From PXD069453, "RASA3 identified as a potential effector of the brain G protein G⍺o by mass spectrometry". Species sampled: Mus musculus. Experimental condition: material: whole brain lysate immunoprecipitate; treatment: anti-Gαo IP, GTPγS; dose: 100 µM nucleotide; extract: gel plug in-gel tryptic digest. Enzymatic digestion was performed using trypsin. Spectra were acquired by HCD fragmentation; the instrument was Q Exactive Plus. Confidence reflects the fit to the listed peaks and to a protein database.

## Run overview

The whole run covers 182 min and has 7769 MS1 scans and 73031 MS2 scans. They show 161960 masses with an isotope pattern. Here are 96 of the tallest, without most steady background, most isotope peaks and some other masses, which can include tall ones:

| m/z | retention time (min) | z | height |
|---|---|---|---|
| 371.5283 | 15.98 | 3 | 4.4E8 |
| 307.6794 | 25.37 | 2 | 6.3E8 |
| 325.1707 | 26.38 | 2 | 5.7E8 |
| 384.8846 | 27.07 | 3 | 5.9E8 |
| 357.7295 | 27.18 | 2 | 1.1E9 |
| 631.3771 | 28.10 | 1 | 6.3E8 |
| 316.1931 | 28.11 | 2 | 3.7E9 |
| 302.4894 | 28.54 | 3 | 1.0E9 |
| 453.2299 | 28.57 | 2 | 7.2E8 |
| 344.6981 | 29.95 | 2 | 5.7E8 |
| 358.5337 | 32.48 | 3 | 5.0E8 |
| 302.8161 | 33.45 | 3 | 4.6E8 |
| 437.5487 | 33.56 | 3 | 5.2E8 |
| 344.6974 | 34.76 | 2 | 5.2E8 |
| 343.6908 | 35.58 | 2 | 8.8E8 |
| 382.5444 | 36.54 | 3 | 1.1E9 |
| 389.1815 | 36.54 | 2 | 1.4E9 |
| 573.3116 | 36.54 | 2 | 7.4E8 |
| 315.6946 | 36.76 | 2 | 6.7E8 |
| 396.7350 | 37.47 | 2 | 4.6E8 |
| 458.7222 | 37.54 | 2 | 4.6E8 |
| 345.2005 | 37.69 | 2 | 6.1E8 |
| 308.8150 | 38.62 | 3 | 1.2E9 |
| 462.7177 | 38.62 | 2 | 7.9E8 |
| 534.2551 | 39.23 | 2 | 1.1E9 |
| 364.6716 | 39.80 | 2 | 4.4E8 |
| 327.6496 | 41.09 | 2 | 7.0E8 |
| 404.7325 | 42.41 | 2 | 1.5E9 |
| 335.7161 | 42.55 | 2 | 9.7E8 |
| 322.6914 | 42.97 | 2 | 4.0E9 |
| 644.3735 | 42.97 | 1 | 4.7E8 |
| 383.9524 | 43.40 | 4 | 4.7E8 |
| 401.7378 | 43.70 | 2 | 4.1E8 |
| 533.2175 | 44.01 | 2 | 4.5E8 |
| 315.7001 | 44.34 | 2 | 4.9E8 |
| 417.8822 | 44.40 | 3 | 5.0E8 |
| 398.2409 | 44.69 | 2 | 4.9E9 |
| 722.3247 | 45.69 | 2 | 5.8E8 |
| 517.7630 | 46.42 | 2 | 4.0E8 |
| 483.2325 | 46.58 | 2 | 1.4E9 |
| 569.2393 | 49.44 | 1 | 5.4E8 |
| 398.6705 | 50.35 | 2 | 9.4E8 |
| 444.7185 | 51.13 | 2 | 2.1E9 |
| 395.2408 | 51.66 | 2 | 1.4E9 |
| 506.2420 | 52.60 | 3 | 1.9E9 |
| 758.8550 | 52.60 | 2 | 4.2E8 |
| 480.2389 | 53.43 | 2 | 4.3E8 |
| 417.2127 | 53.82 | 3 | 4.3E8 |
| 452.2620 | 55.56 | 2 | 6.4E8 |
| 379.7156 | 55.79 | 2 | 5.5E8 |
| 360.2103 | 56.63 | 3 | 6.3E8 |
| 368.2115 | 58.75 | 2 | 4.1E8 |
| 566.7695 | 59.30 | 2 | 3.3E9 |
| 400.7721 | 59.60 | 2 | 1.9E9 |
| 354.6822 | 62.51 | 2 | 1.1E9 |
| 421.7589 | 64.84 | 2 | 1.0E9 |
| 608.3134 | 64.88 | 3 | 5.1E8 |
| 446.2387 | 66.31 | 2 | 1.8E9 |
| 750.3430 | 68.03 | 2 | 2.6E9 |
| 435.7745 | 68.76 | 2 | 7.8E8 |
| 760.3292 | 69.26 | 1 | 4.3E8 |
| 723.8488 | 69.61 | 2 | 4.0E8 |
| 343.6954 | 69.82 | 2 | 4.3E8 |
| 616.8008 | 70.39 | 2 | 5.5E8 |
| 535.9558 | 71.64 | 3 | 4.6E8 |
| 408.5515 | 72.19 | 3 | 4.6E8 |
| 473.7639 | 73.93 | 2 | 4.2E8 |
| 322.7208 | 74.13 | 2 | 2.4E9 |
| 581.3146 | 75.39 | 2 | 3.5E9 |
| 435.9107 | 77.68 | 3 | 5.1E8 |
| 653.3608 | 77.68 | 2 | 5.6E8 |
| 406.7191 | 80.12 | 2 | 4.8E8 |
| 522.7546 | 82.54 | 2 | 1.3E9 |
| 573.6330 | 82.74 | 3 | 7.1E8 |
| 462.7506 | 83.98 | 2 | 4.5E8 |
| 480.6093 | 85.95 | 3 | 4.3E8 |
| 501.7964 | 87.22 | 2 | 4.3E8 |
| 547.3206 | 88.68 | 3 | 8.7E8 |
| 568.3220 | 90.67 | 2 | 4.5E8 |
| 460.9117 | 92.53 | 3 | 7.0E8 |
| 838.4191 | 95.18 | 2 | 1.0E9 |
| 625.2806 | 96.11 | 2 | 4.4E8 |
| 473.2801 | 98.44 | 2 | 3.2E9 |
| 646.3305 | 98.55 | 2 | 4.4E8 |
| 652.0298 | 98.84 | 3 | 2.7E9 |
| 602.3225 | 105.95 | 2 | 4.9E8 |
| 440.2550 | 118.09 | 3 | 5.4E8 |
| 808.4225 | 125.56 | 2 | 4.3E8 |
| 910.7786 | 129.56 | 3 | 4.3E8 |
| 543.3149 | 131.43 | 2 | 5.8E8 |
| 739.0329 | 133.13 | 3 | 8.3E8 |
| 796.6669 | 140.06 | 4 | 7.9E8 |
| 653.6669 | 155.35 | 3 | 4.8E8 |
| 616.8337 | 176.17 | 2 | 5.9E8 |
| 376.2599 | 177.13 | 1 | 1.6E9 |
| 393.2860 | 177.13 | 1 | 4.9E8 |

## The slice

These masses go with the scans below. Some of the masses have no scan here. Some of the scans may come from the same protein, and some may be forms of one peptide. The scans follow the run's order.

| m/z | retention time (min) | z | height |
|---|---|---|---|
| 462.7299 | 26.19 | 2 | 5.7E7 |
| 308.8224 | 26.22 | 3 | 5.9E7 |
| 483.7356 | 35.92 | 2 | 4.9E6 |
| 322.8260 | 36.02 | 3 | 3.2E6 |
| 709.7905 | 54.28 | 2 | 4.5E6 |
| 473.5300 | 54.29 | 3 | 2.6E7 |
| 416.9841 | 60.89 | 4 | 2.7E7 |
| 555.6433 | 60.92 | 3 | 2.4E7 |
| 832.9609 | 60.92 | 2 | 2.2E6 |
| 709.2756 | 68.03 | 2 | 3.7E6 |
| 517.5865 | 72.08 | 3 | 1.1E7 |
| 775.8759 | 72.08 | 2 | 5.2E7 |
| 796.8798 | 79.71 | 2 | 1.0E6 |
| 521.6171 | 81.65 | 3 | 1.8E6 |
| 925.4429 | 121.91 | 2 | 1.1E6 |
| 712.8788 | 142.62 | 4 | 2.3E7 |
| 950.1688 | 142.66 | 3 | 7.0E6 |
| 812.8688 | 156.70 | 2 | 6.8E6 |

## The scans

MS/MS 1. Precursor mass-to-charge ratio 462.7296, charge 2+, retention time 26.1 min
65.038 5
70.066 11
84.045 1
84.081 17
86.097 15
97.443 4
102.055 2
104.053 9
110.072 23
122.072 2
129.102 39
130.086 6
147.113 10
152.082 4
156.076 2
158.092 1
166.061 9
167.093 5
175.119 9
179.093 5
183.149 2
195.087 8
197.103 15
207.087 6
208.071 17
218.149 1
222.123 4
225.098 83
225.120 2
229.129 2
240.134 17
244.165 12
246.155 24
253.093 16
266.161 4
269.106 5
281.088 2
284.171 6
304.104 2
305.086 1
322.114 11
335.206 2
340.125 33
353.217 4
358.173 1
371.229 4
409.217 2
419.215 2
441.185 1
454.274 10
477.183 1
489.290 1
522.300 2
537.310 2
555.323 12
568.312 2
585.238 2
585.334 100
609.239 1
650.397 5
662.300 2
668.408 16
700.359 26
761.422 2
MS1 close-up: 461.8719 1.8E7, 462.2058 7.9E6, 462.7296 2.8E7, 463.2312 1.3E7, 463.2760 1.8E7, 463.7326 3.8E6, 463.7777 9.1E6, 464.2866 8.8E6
Leading candidate: SHDPIEAR
Posterior probability: 0.99
Protein: Ankyrin-2 (Ank2, Q8C8R3)
Fragment matches:
175.119  y1
246.155  y2
585.334  y5
700.359  y6
419.215  y7^2
225.098  b2
340.125  b3
158.092  y1-NH3
229.129  y2-NH3
358.173  y3-NH3
568.312  y5-NH3
207.087  b2-H2O
322.114  b3-H2O
197.103  a2
253.093  internal HD
70.066  P immonium
84.045  E-H2O immonium
86.097  L/I immonium
102.055  E immonium
110.072  H immonium

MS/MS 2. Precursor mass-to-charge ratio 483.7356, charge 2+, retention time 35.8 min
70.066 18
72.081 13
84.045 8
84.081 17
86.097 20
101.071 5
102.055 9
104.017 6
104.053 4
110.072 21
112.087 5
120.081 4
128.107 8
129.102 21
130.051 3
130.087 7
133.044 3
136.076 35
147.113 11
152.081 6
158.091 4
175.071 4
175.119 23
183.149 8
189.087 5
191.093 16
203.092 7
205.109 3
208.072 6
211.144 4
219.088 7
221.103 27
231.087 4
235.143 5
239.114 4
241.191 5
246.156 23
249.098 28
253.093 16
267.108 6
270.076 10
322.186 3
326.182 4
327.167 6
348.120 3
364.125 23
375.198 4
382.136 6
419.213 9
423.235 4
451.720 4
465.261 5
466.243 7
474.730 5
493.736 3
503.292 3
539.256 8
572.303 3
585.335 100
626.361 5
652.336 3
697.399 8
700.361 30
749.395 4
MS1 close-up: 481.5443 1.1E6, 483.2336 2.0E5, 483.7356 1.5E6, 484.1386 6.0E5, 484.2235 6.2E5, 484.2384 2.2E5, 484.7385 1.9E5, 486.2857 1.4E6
Compared with scan 1, the neutral mass is about 42.01 Da heavier. The peaks in common include that scan's y1, y2, y5, y6 and y7^2. Shifted by that mass: scan 1's b2 to 267.108, b3 to 382.136.
Leading candidate: (ac)-SHDPIEAR
Posterior probability: 0.90
Protein: Ankyrin-2 (Ank2, Q8C8R3)
Fragment matches:
175.119  y1
246.156  y2
375.198  y3
585.335  y5
700.361  y6
419.213  y7^2
130.051  b1
267.108  b2
382.136  b3
158.091  y1-NH3
249.098  b2-H2O
364.125  b3-H2O
102.055  a1
239.114  a2
474.730  p-H2O^2
183.149  internal PI-CO
211.144  internal PI
253.093  internal HD
70.066  P immonium
84.045  E-H2O immonium
86.097  L/I immonium
110.072  H immonium
112.087  R-NH3 immonium

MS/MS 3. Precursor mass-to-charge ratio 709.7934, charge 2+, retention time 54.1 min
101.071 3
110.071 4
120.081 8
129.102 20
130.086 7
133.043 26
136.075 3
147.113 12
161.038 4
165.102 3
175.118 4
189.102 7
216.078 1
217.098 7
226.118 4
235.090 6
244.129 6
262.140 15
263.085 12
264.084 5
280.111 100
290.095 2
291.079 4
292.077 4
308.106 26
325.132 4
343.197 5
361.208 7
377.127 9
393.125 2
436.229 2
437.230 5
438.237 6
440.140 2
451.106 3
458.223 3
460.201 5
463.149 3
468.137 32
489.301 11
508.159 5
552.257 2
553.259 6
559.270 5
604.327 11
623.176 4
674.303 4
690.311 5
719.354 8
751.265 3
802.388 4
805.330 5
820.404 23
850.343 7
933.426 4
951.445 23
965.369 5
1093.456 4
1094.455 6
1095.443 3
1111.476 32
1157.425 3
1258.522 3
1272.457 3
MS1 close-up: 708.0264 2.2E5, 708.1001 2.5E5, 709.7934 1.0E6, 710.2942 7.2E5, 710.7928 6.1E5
Leading candidate: C(cam)FC(cam)MTDDKVDK
Posterior probability: 0.99
Protein: Ankyrin-2 (Ank2, Q8C8R3)
Fragment matches:
147.113  y1
262.140  y2
361.208  y3
489.301  y4
604.327  y5
719.354  y6
820.404  y7
951.445  y8
1111.476  y9
308.106  b2
468.137  b3
1272.457  b10
129.102  y1-H2O
130.086  y1-NH3
244.129  y2-H2O
343.197  y3-H2O
802.388  y7-H2O
933.426  y8-H2O
1093.456  y9-H2O
1094.455  y9-NH3
290.095  b2-H2O
133.043  a1
280.111  a2
440.140  a3
264.084  internal C(cam)M-CO
292.077  internal C(cam)M
393.125  internal C(cam)MT
458.223  internal DDKV
460.201  internal TDDK
463.149  internal MTDD
120.081  F immonium

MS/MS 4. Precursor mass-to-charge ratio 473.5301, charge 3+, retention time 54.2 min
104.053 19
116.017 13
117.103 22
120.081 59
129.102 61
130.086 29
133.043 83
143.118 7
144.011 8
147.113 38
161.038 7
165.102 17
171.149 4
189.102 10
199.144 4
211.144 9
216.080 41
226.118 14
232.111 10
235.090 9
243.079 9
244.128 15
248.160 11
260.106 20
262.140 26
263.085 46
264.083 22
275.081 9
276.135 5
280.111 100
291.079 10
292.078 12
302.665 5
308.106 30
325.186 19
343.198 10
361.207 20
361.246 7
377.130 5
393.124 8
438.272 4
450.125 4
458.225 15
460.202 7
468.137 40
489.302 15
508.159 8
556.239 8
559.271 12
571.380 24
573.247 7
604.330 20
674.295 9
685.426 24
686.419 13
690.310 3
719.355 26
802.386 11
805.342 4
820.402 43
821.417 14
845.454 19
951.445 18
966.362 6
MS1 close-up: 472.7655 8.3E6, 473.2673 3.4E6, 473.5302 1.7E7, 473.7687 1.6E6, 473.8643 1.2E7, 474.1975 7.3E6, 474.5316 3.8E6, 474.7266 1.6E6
The same neutral mass as scan 3, in a different charge state and at about the same time. The peaks in common include that scan's y1, y2, y3, y4, y5, y6, y7 and y8.
Leading candidate: C(cam)FC(cam)MTDDKVDK
Posterior probability: 0.99
Protein: Ankyrin-2 (Ank2, Q8C8R3)
Fragment matches:
147.113  y1
262.140  y2
361.207  y3
489.302  y4
604.330  y5
302.665  y5^2
719.355  y6
820.402  y7
951.445  y8
556.239  y9^2
308.106  b2
468.137  b3
129.102  y1-H2O
130.086  y1-NH3
244.128  y2-H2O
343.198  y3-H2O
802.386  y7-H2O
450.125  b3-H2O
133.043  a1
280.111  a2
264.083  internal C(cam)M-CO
292.078  internal C(cam)M
393.124  internal C(cam)MT
458.225  internal DDKV
460.202  internal TDDK
104.053  M immonium
120.081  F immonium

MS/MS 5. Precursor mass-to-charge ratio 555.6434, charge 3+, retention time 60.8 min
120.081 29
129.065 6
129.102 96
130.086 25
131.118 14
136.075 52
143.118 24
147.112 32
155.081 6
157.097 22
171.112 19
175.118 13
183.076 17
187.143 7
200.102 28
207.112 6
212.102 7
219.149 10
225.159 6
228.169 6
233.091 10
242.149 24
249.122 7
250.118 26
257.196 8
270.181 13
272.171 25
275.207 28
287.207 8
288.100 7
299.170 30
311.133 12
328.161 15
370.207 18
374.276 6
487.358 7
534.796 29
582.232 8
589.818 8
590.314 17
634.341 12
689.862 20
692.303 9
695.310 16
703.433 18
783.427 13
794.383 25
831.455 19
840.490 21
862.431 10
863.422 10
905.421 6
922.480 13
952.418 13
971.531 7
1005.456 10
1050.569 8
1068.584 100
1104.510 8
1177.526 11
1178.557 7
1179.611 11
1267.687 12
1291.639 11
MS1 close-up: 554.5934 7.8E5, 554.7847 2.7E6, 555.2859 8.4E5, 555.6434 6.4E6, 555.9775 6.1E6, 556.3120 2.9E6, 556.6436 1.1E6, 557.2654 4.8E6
Leading candidate: VGLQAQPMHSELVKK
Posterior probability: 0.99
Protein: Ankyrin-2 (Ank2, Q8C8R3)
Fragment matches:
147.112  y1
275.207  y2
374.276  y3
487.358  y4
703.433  y6
840.490  y7
971.531  y8
1068.584  y9
534.796  y9^2
1267.687  y11
634.341  y11^2
783.427  y14^2
157.097  b2
270.181  b3
1178.557  b11
1291.639  b12
130.086  y1-NH3
257.196  y2-H2O
1050.569  y9-H2O
1179.611  y10-NH3
589.818  y10-H2O^2
590.314  y10-NH3^2
689.862  y12-NH3^2
129.102  a2
143.118  internal GL-CO
171.112  internal GL
200.102  internal QA
228.169  internal VK
242.149  internal LQ
299.170  internal GLQ
328.161  internal QAQ
370.207  internal GLQA
582.232  internal PMHSE

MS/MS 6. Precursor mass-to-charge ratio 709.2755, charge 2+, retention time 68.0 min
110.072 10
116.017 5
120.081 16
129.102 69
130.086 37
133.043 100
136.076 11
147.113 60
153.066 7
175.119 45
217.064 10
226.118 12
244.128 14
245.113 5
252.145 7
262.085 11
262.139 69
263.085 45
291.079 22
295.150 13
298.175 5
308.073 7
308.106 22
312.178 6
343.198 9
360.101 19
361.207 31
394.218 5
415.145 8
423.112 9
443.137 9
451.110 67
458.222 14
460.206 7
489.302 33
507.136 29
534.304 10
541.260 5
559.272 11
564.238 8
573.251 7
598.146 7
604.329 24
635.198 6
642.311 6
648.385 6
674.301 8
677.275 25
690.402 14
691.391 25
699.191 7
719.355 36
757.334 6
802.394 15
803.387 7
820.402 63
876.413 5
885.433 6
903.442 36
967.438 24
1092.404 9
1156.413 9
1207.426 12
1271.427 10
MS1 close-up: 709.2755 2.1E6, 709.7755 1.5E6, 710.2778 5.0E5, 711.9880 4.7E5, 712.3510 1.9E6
Against scan 4, the neutral mass is about 1.03 Da lighter. Recurring here: scan 4's y1, y2, y3, y4, y5, y6 and y7.
Leading candidate: C(pyrocam)FC(cam)M(ox)TDDKVDK
Posterior probability: 0.75
Protein: Ankyrin-2 (Ank2, Q8C8R3), if the peptide is right
Fragment matches:
147.113  y1
262.139  y2
361.207  y3
489.302  y4
604.329  y5
719.355  y6
820.402  y7
967.438  y8
564.238  y9^2
291.079  b2
451.110  b3
598.146  b4
699.191  b5
1156.413  b9
1271.427  b10
129.102  y1-H2O
130.086  y1-NH3
244.128  y2-H2O
245.113  y2-NH3
343.198  y3-H2O
802.394  y7-H2O
903.442  y8-CH4SO
635.198  b5-CH4SO
1092.404  b9-CH4SO
116.017  a1
263.085  a2
423.112  a3
677.275  p-CH4SO^2
308.073  internal C(cam)M(ox)
308.106  internal FC(cam)
458.222  internal DDKV
460.206  internal TDDK
120.081  F immonium
133.043  C(cam) immonium

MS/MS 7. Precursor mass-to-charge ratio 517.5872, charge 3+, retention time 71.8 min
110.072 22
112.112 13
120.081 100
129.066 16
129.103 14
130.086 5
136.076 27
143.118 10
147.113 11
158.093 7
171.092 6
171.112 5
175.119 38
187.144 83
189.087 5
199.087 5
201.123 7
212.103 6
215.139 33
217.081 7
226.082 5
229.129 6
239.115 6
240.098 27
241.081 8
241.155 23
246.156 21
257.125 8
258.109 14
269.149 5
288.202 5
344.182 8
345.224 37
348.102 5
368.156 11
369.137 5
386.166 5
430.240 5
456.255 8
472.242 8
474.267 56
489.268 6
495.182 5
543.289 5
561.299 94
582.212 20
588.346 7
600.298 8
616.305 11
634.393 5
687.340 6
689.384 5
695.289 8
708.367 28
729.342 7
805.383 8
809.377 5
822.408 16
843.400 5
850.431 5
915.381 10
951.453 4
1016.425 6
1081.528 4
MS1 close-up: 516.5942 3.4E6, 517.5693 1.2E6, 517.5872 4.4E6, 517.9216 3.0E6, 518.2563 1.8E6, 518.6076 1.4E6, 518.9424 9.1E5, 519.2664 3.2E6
Leading candidate: TLEQQENFSEVAR
Posterior probability: 0.99
Protein: Ankyrin-2 (Ank2, Q8C8R3)
Fragment matches:
175.119  y1
246.156  y2
345.224  y3
474.267  y4
561.299  y5
708.367  y6
822.408  y7
951.453  y8
215.139  b2
344.182  b3
472.242  b4
600.298  b5
729.342  b6
158.093  y1-NH3
229.129  y2-NH3
456.255  y4-H2O
543.289  y5-H2O
805.383  y7-NH3
187.144  a2
143.118  internal VA-CO
171.112  internal VA
189.087  internal SE-CO
217.081  internal SE
240.098  internal EQ-H2O
257.125  internal QQ
258.109  internal EQ
368.156  internal EQQ-H2O
386.166  internal EQQ
120.081  F immonium

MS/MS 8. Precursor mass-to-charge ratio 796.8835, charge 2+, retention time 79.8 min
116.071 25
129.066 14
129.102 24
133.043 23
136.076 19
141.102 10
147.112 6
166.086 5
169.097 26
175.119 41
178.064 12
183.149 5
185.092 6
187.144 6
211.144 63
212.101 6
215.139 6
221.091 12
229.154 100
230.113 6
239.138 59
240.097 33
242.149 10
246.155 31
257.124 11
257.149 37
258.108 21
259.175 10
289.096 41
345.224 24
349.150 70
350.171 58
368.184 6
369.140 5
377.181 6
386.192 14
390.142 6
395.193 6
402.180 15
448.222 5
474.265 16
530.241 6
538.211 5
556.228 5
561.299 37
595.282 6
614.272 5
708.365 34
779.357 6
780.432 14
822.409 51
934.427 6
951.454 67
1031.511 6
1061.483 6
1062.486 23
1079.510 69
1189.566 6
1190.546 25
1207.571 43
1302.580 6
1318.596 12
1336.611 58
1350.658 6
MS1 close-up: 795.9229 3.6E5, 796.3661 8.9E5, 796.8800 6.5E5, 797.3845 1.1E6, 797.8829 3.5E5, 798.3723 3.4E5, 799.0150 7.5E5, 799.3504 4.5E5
Compared with scan 7, this peptide measures about 42.01 Da heavier. Recurring here: that scan's y1, y2, y3, y4, y5, y6, y7 and y8. Moved by the same mass: that scan's b2 to 257.149, b3 to 386.192.
Leading candidate: (ac)-TLEQQENFSEVAR
Posterior probability: 0.70
Protein: Ankyrin-2 (Ank2, Q8C8R3), if the peptide is right
Fragment matches:
175.119  y1
246.155  y2
345.224  y3
474.265  y4
561.299  y5
708.365  y6
822.409  y7
951.454  y8
1079.510  y9
1207.571  y10
1336.611  y11
257.149  b2
386.192  b3
934.427  y8-NH3
1062.486  y9-NH3
1189.566  y10-H2O
1190.546  y10-NH3
595.282  y10-H2O^2
1318.596  y11-H2O
239.138  b2-H2O
368.184  b3-H2O
116.071  a1
229.154  a2
230.113  internal EQ-CO
240.097  internal EQ-H2O
257.124  internal QQ
258.108  internal EQ
349.150  internal NFS

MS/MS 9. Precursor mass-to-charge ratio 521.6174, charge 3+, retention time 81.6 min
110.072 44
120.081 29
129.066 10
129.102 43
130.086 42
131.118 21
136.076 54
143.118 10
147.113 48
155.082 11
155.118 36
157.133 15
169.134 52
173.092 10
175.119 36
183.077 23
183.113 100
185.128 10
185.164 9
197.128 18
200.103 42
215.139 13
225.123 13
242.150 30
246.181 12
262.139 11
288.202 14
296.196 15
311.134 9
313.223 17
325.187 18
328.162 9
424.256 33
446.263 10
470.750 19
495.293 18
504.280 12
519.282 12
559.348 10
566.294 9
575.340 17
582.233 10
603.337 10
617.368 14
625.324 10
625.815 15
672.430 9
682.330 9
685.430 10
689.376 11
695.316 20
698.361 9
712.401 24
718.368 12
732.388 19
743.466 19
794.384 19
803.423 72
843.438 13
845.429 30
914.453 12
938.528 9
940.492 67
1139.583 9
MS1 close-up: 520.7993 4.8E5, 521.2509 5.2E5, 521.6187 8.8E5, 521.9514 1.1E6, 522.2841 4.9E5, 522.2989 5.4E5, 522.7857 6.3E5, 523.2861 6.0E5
Leading candidate: (+26)-VGLQAQPMHSELVK
Posterior probability: 0.80
Protein: Ankyrin-2 (Ank2, Q8C8R3), if the peptide is right
Fragment matches:
147.113  y1
246.181  y2
575.340  y5
712.401  y6
843.438  y7
940.492  y8
470.750  y8^2
1139.583  y10
183.113  b2
296.196  b3
424.256  b4
495.293  b5
129.102  y1-H2O
130.086  y1-NH3
625.324  y11-H2O^2
625.815  y11-NH3^2
155.118  a2
328.162  internal QAQ
582.233  internal PMHSE
695.316  internal PMHSEL
110.072  H immonium

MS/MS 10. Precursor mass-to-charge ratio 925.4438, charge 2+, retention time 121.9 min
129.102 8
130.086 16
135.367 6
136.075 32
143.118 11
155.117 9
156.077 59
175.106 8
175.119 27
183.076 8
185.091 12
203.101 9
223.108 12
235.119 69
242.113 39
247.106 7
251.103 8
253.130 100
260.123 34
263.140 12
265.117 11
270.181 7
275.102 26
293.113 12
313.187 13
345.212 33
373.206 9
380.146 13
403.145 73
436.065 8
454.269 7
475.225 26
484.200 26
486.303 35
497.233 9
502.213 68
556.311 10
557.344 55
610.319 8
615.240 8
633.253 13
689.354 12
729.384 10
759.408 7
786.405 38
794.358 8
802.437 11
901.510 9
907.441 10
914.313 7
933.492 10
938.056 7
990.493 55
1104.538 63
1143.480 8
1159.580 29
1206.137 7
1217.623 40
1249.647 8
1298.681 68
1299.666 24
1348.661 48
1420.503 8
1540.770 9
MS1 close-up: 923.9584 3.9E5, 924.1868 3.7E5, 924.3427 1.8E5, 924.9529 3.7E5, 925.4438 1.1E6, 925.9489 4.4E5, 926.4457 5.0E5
Leading candidate: (ac)-ASSDVMLNGFGGDAPTLR
Posterior probability: 0.75
Protein: Ankyrin-2 (Ank2, Q8C8R3), if the peptide is right
Fragment matches:
175.119  y1
486.303  y4
557.344  y5
729.384  y7
786.405  y8
990.493  y10
1104.538  y11
1217.623  y12
1348.661  y13
403.145  b4
502.213  b5
633.253  b6
183.076  b2-H2O
484.200  b5-H2O
615.240  b6-H2O
260.123  a3

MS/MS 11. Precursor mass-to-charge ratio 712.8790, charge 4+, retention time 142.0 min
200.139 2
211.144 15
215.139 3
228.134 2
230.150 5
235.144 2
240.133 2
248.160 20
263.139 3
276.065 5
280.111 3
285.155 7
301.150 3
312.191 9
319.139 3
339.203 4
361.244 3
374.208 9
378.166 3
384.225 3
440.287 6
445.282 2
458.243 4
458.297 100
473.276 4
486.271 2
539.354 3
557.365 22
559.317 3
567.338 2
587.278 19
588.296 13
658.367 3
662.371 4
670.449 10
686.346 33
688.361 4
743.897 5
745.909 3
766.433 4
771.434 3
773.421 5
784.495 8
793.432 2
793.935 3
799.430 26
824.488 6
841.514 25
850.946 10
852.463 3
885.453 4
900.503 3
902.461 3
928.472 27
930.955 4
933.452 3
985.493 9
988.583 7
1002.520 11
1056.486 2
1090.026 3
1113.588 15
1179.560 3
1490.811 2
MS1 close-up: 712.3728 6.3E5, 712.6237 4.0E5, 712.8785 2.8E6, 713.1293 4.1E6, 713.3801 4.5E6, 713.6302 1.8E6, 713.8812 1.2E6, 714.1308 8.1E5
Leading candidate: SRDVEVLEGKPIYVDC(cam)FGNLVPLTK
Posterior probability: 0.99
Protein: Ankyrin-2 (Ank2, Q8C8R3)
Fragment matches:
248.160  y2
361.244  y3
458.297  y4
557.365  y5
670.449  y6
784.495  y7
841.514  y8
988.583  y9
587.278  b5
686.346  b6
799.430  b7
928.472  b8
985.493  b9
1113.588  b10
662.371  b12^2
743.897  b13^2
793.432  b14^2
850.946  b15^2
930.955  b16^2
1090.026  b19^2
230.150  y2-H2O
440.287  y4-H2O
539.354  y5-H2O
824.488  y8-NH3
771.434  a7
200.139  internal NL-CO
211.144  internal PI
215.139  internal LT
228.134  internal NL
235.144  internal YV-CO
263.139  internal YV
276.065  internal DC(cam)
285.155  internal GNL
312.191  internal PLT
319.139  internal FGN
374.208  internal PIY
378.166  internal YVD
384.225  internal GNLV
473.276  internal PIYV
793.935  b14^2 iso1

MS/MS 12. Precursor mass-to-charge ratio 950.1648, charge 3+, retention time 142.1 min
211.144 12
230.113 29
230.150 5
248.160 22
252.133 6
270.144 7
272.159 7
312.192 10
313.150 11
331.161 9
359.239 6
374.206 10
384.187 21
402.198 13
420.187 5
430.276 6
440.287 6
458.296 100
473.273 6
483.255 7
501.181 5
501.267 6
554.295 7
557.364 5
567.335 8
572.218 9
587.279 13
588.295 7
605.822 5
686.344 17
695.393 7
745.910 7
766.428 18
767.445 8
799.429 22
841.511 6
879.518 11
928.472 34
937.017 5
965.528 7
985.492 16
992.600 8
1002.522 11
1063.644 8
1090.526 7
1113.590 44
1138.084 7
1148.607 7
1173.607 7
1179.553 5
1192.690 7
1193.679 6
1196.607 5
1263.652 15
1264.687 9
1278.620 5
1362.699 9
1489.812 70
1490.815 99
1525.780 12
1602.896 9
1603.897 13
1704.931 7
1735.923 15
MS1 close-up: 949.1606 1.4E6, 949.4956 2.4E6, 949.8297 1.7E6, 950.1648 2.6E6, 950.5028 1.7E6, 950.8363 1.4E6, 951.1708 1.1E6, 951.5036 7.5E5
The same neutral mass as scan 11, at another charge and at about the same time. Shared peaks include scan 11's b7, b8, b9, b10, y2, y4, y5 and y8.
Leading candidate: SRDVEVLEGKPIYVDC(cam)FGNLVPLTK
Posterior probability: 0.99
Protein: Ankyrin-2 (Ank2, Q8C8R3)
Fragment matches:
248.160  y2
458.296  y4
557.364  y5
841.511  y8
1148.607  y10
1263.652  y11
1362.699  y12
1525.780  y13
1735.923  y15
587.279  b5
686.344  b6
799.429  b7
928.472  b8
985.492  b9
1113.590  b10
605.822  b11^2
230.150  y2-H2O
440.287  y4-H2O
312.192  internal PLT
374.206  internal PIY
473.273  internal PIYV
Likely co-fragmented peptide: TQTAVASEEGPATLPEAEALLAQHAALR (3+, m/z 949.16): b2 230.113, b3 331.161, y3 359.239, b4 402.198, y4 430.276, b5 501.267, y5 567.335, y6 695.393, y7 766.428, y8 879.518, y9 992.600, y14 1489.812, y15 1602.896

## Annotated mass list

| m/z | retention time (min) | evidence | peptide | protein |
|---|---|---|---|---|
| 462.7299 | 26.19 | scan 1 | SHDPIEAR | Ank2 |
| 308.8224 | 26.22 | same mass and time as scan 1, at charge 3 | SHDPIEAR | Ank2 |
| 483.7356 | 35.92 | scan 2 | (ac)-SHDPIEAR | Ank2 |
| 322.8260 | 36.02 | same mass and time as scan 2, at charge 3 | (ac)-SHDPIEAR | Ank2 |
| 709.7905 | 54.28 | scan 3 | C(cam)FC(cam)MTDDKVDK | Ank2 |
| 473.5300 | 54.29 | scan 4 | C(cam)FC(cam)MTDDKVDK | Ank2 |
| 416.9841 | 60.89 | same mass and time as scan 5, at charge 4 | VGLQAQPMHSELVKK | Ank2 |
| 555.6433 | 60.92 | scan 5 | VGLQAQPMHSELVKK | Ank2 |
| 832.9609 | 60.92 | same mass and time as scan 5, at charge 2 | VGLQAQPMHSELVKK | Ank2 |
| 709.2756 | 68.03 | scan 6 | C(pyrocam)FC(cam)M(ox)TDDKVDK (uncertain) | Ank2, if the peptide is right |
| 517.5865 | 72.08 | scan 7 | TLEQQENFSEVAR | Ank2 |
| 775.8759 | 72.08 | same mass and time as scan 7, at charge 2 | TLEQQENFSEVAR | Ank2 |
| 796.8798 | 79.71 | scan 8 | (ac)-TLEQQENFSEVAR (uncertain) | Ank2, if the peptide is right |
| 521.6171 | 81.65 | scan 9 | (+26)-VGLQAQPMHSELVK (uncertain) | Ank2, if the peptide is right |
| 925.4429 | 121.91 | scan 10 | (ac)-ASSDVMLNGFGGDAPTLR (uncertain) | Ank2, if the peptide is right |
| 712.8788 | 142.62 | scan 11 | SRDVEVLEGKPIYVDC(cam)FGNLVPLTK | Ank2 |
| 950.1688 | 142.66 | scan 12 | SRDVEVLEGKPIYVDC(cam)FGNLVPLTK | Ank2 |
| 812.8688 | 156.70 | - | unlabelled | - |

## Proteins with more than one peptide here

- Scans 1, 2, 3, 4, 5, 7, 11 and 12: 5 peptides of Ankyrin-2 (Ank2, Q8C8R3). These scans cover residues 1161-1175, 1303-1310 and 1313-1361 of its 3898 residues. Scans 6, 8, 9 and 10 may belong here too.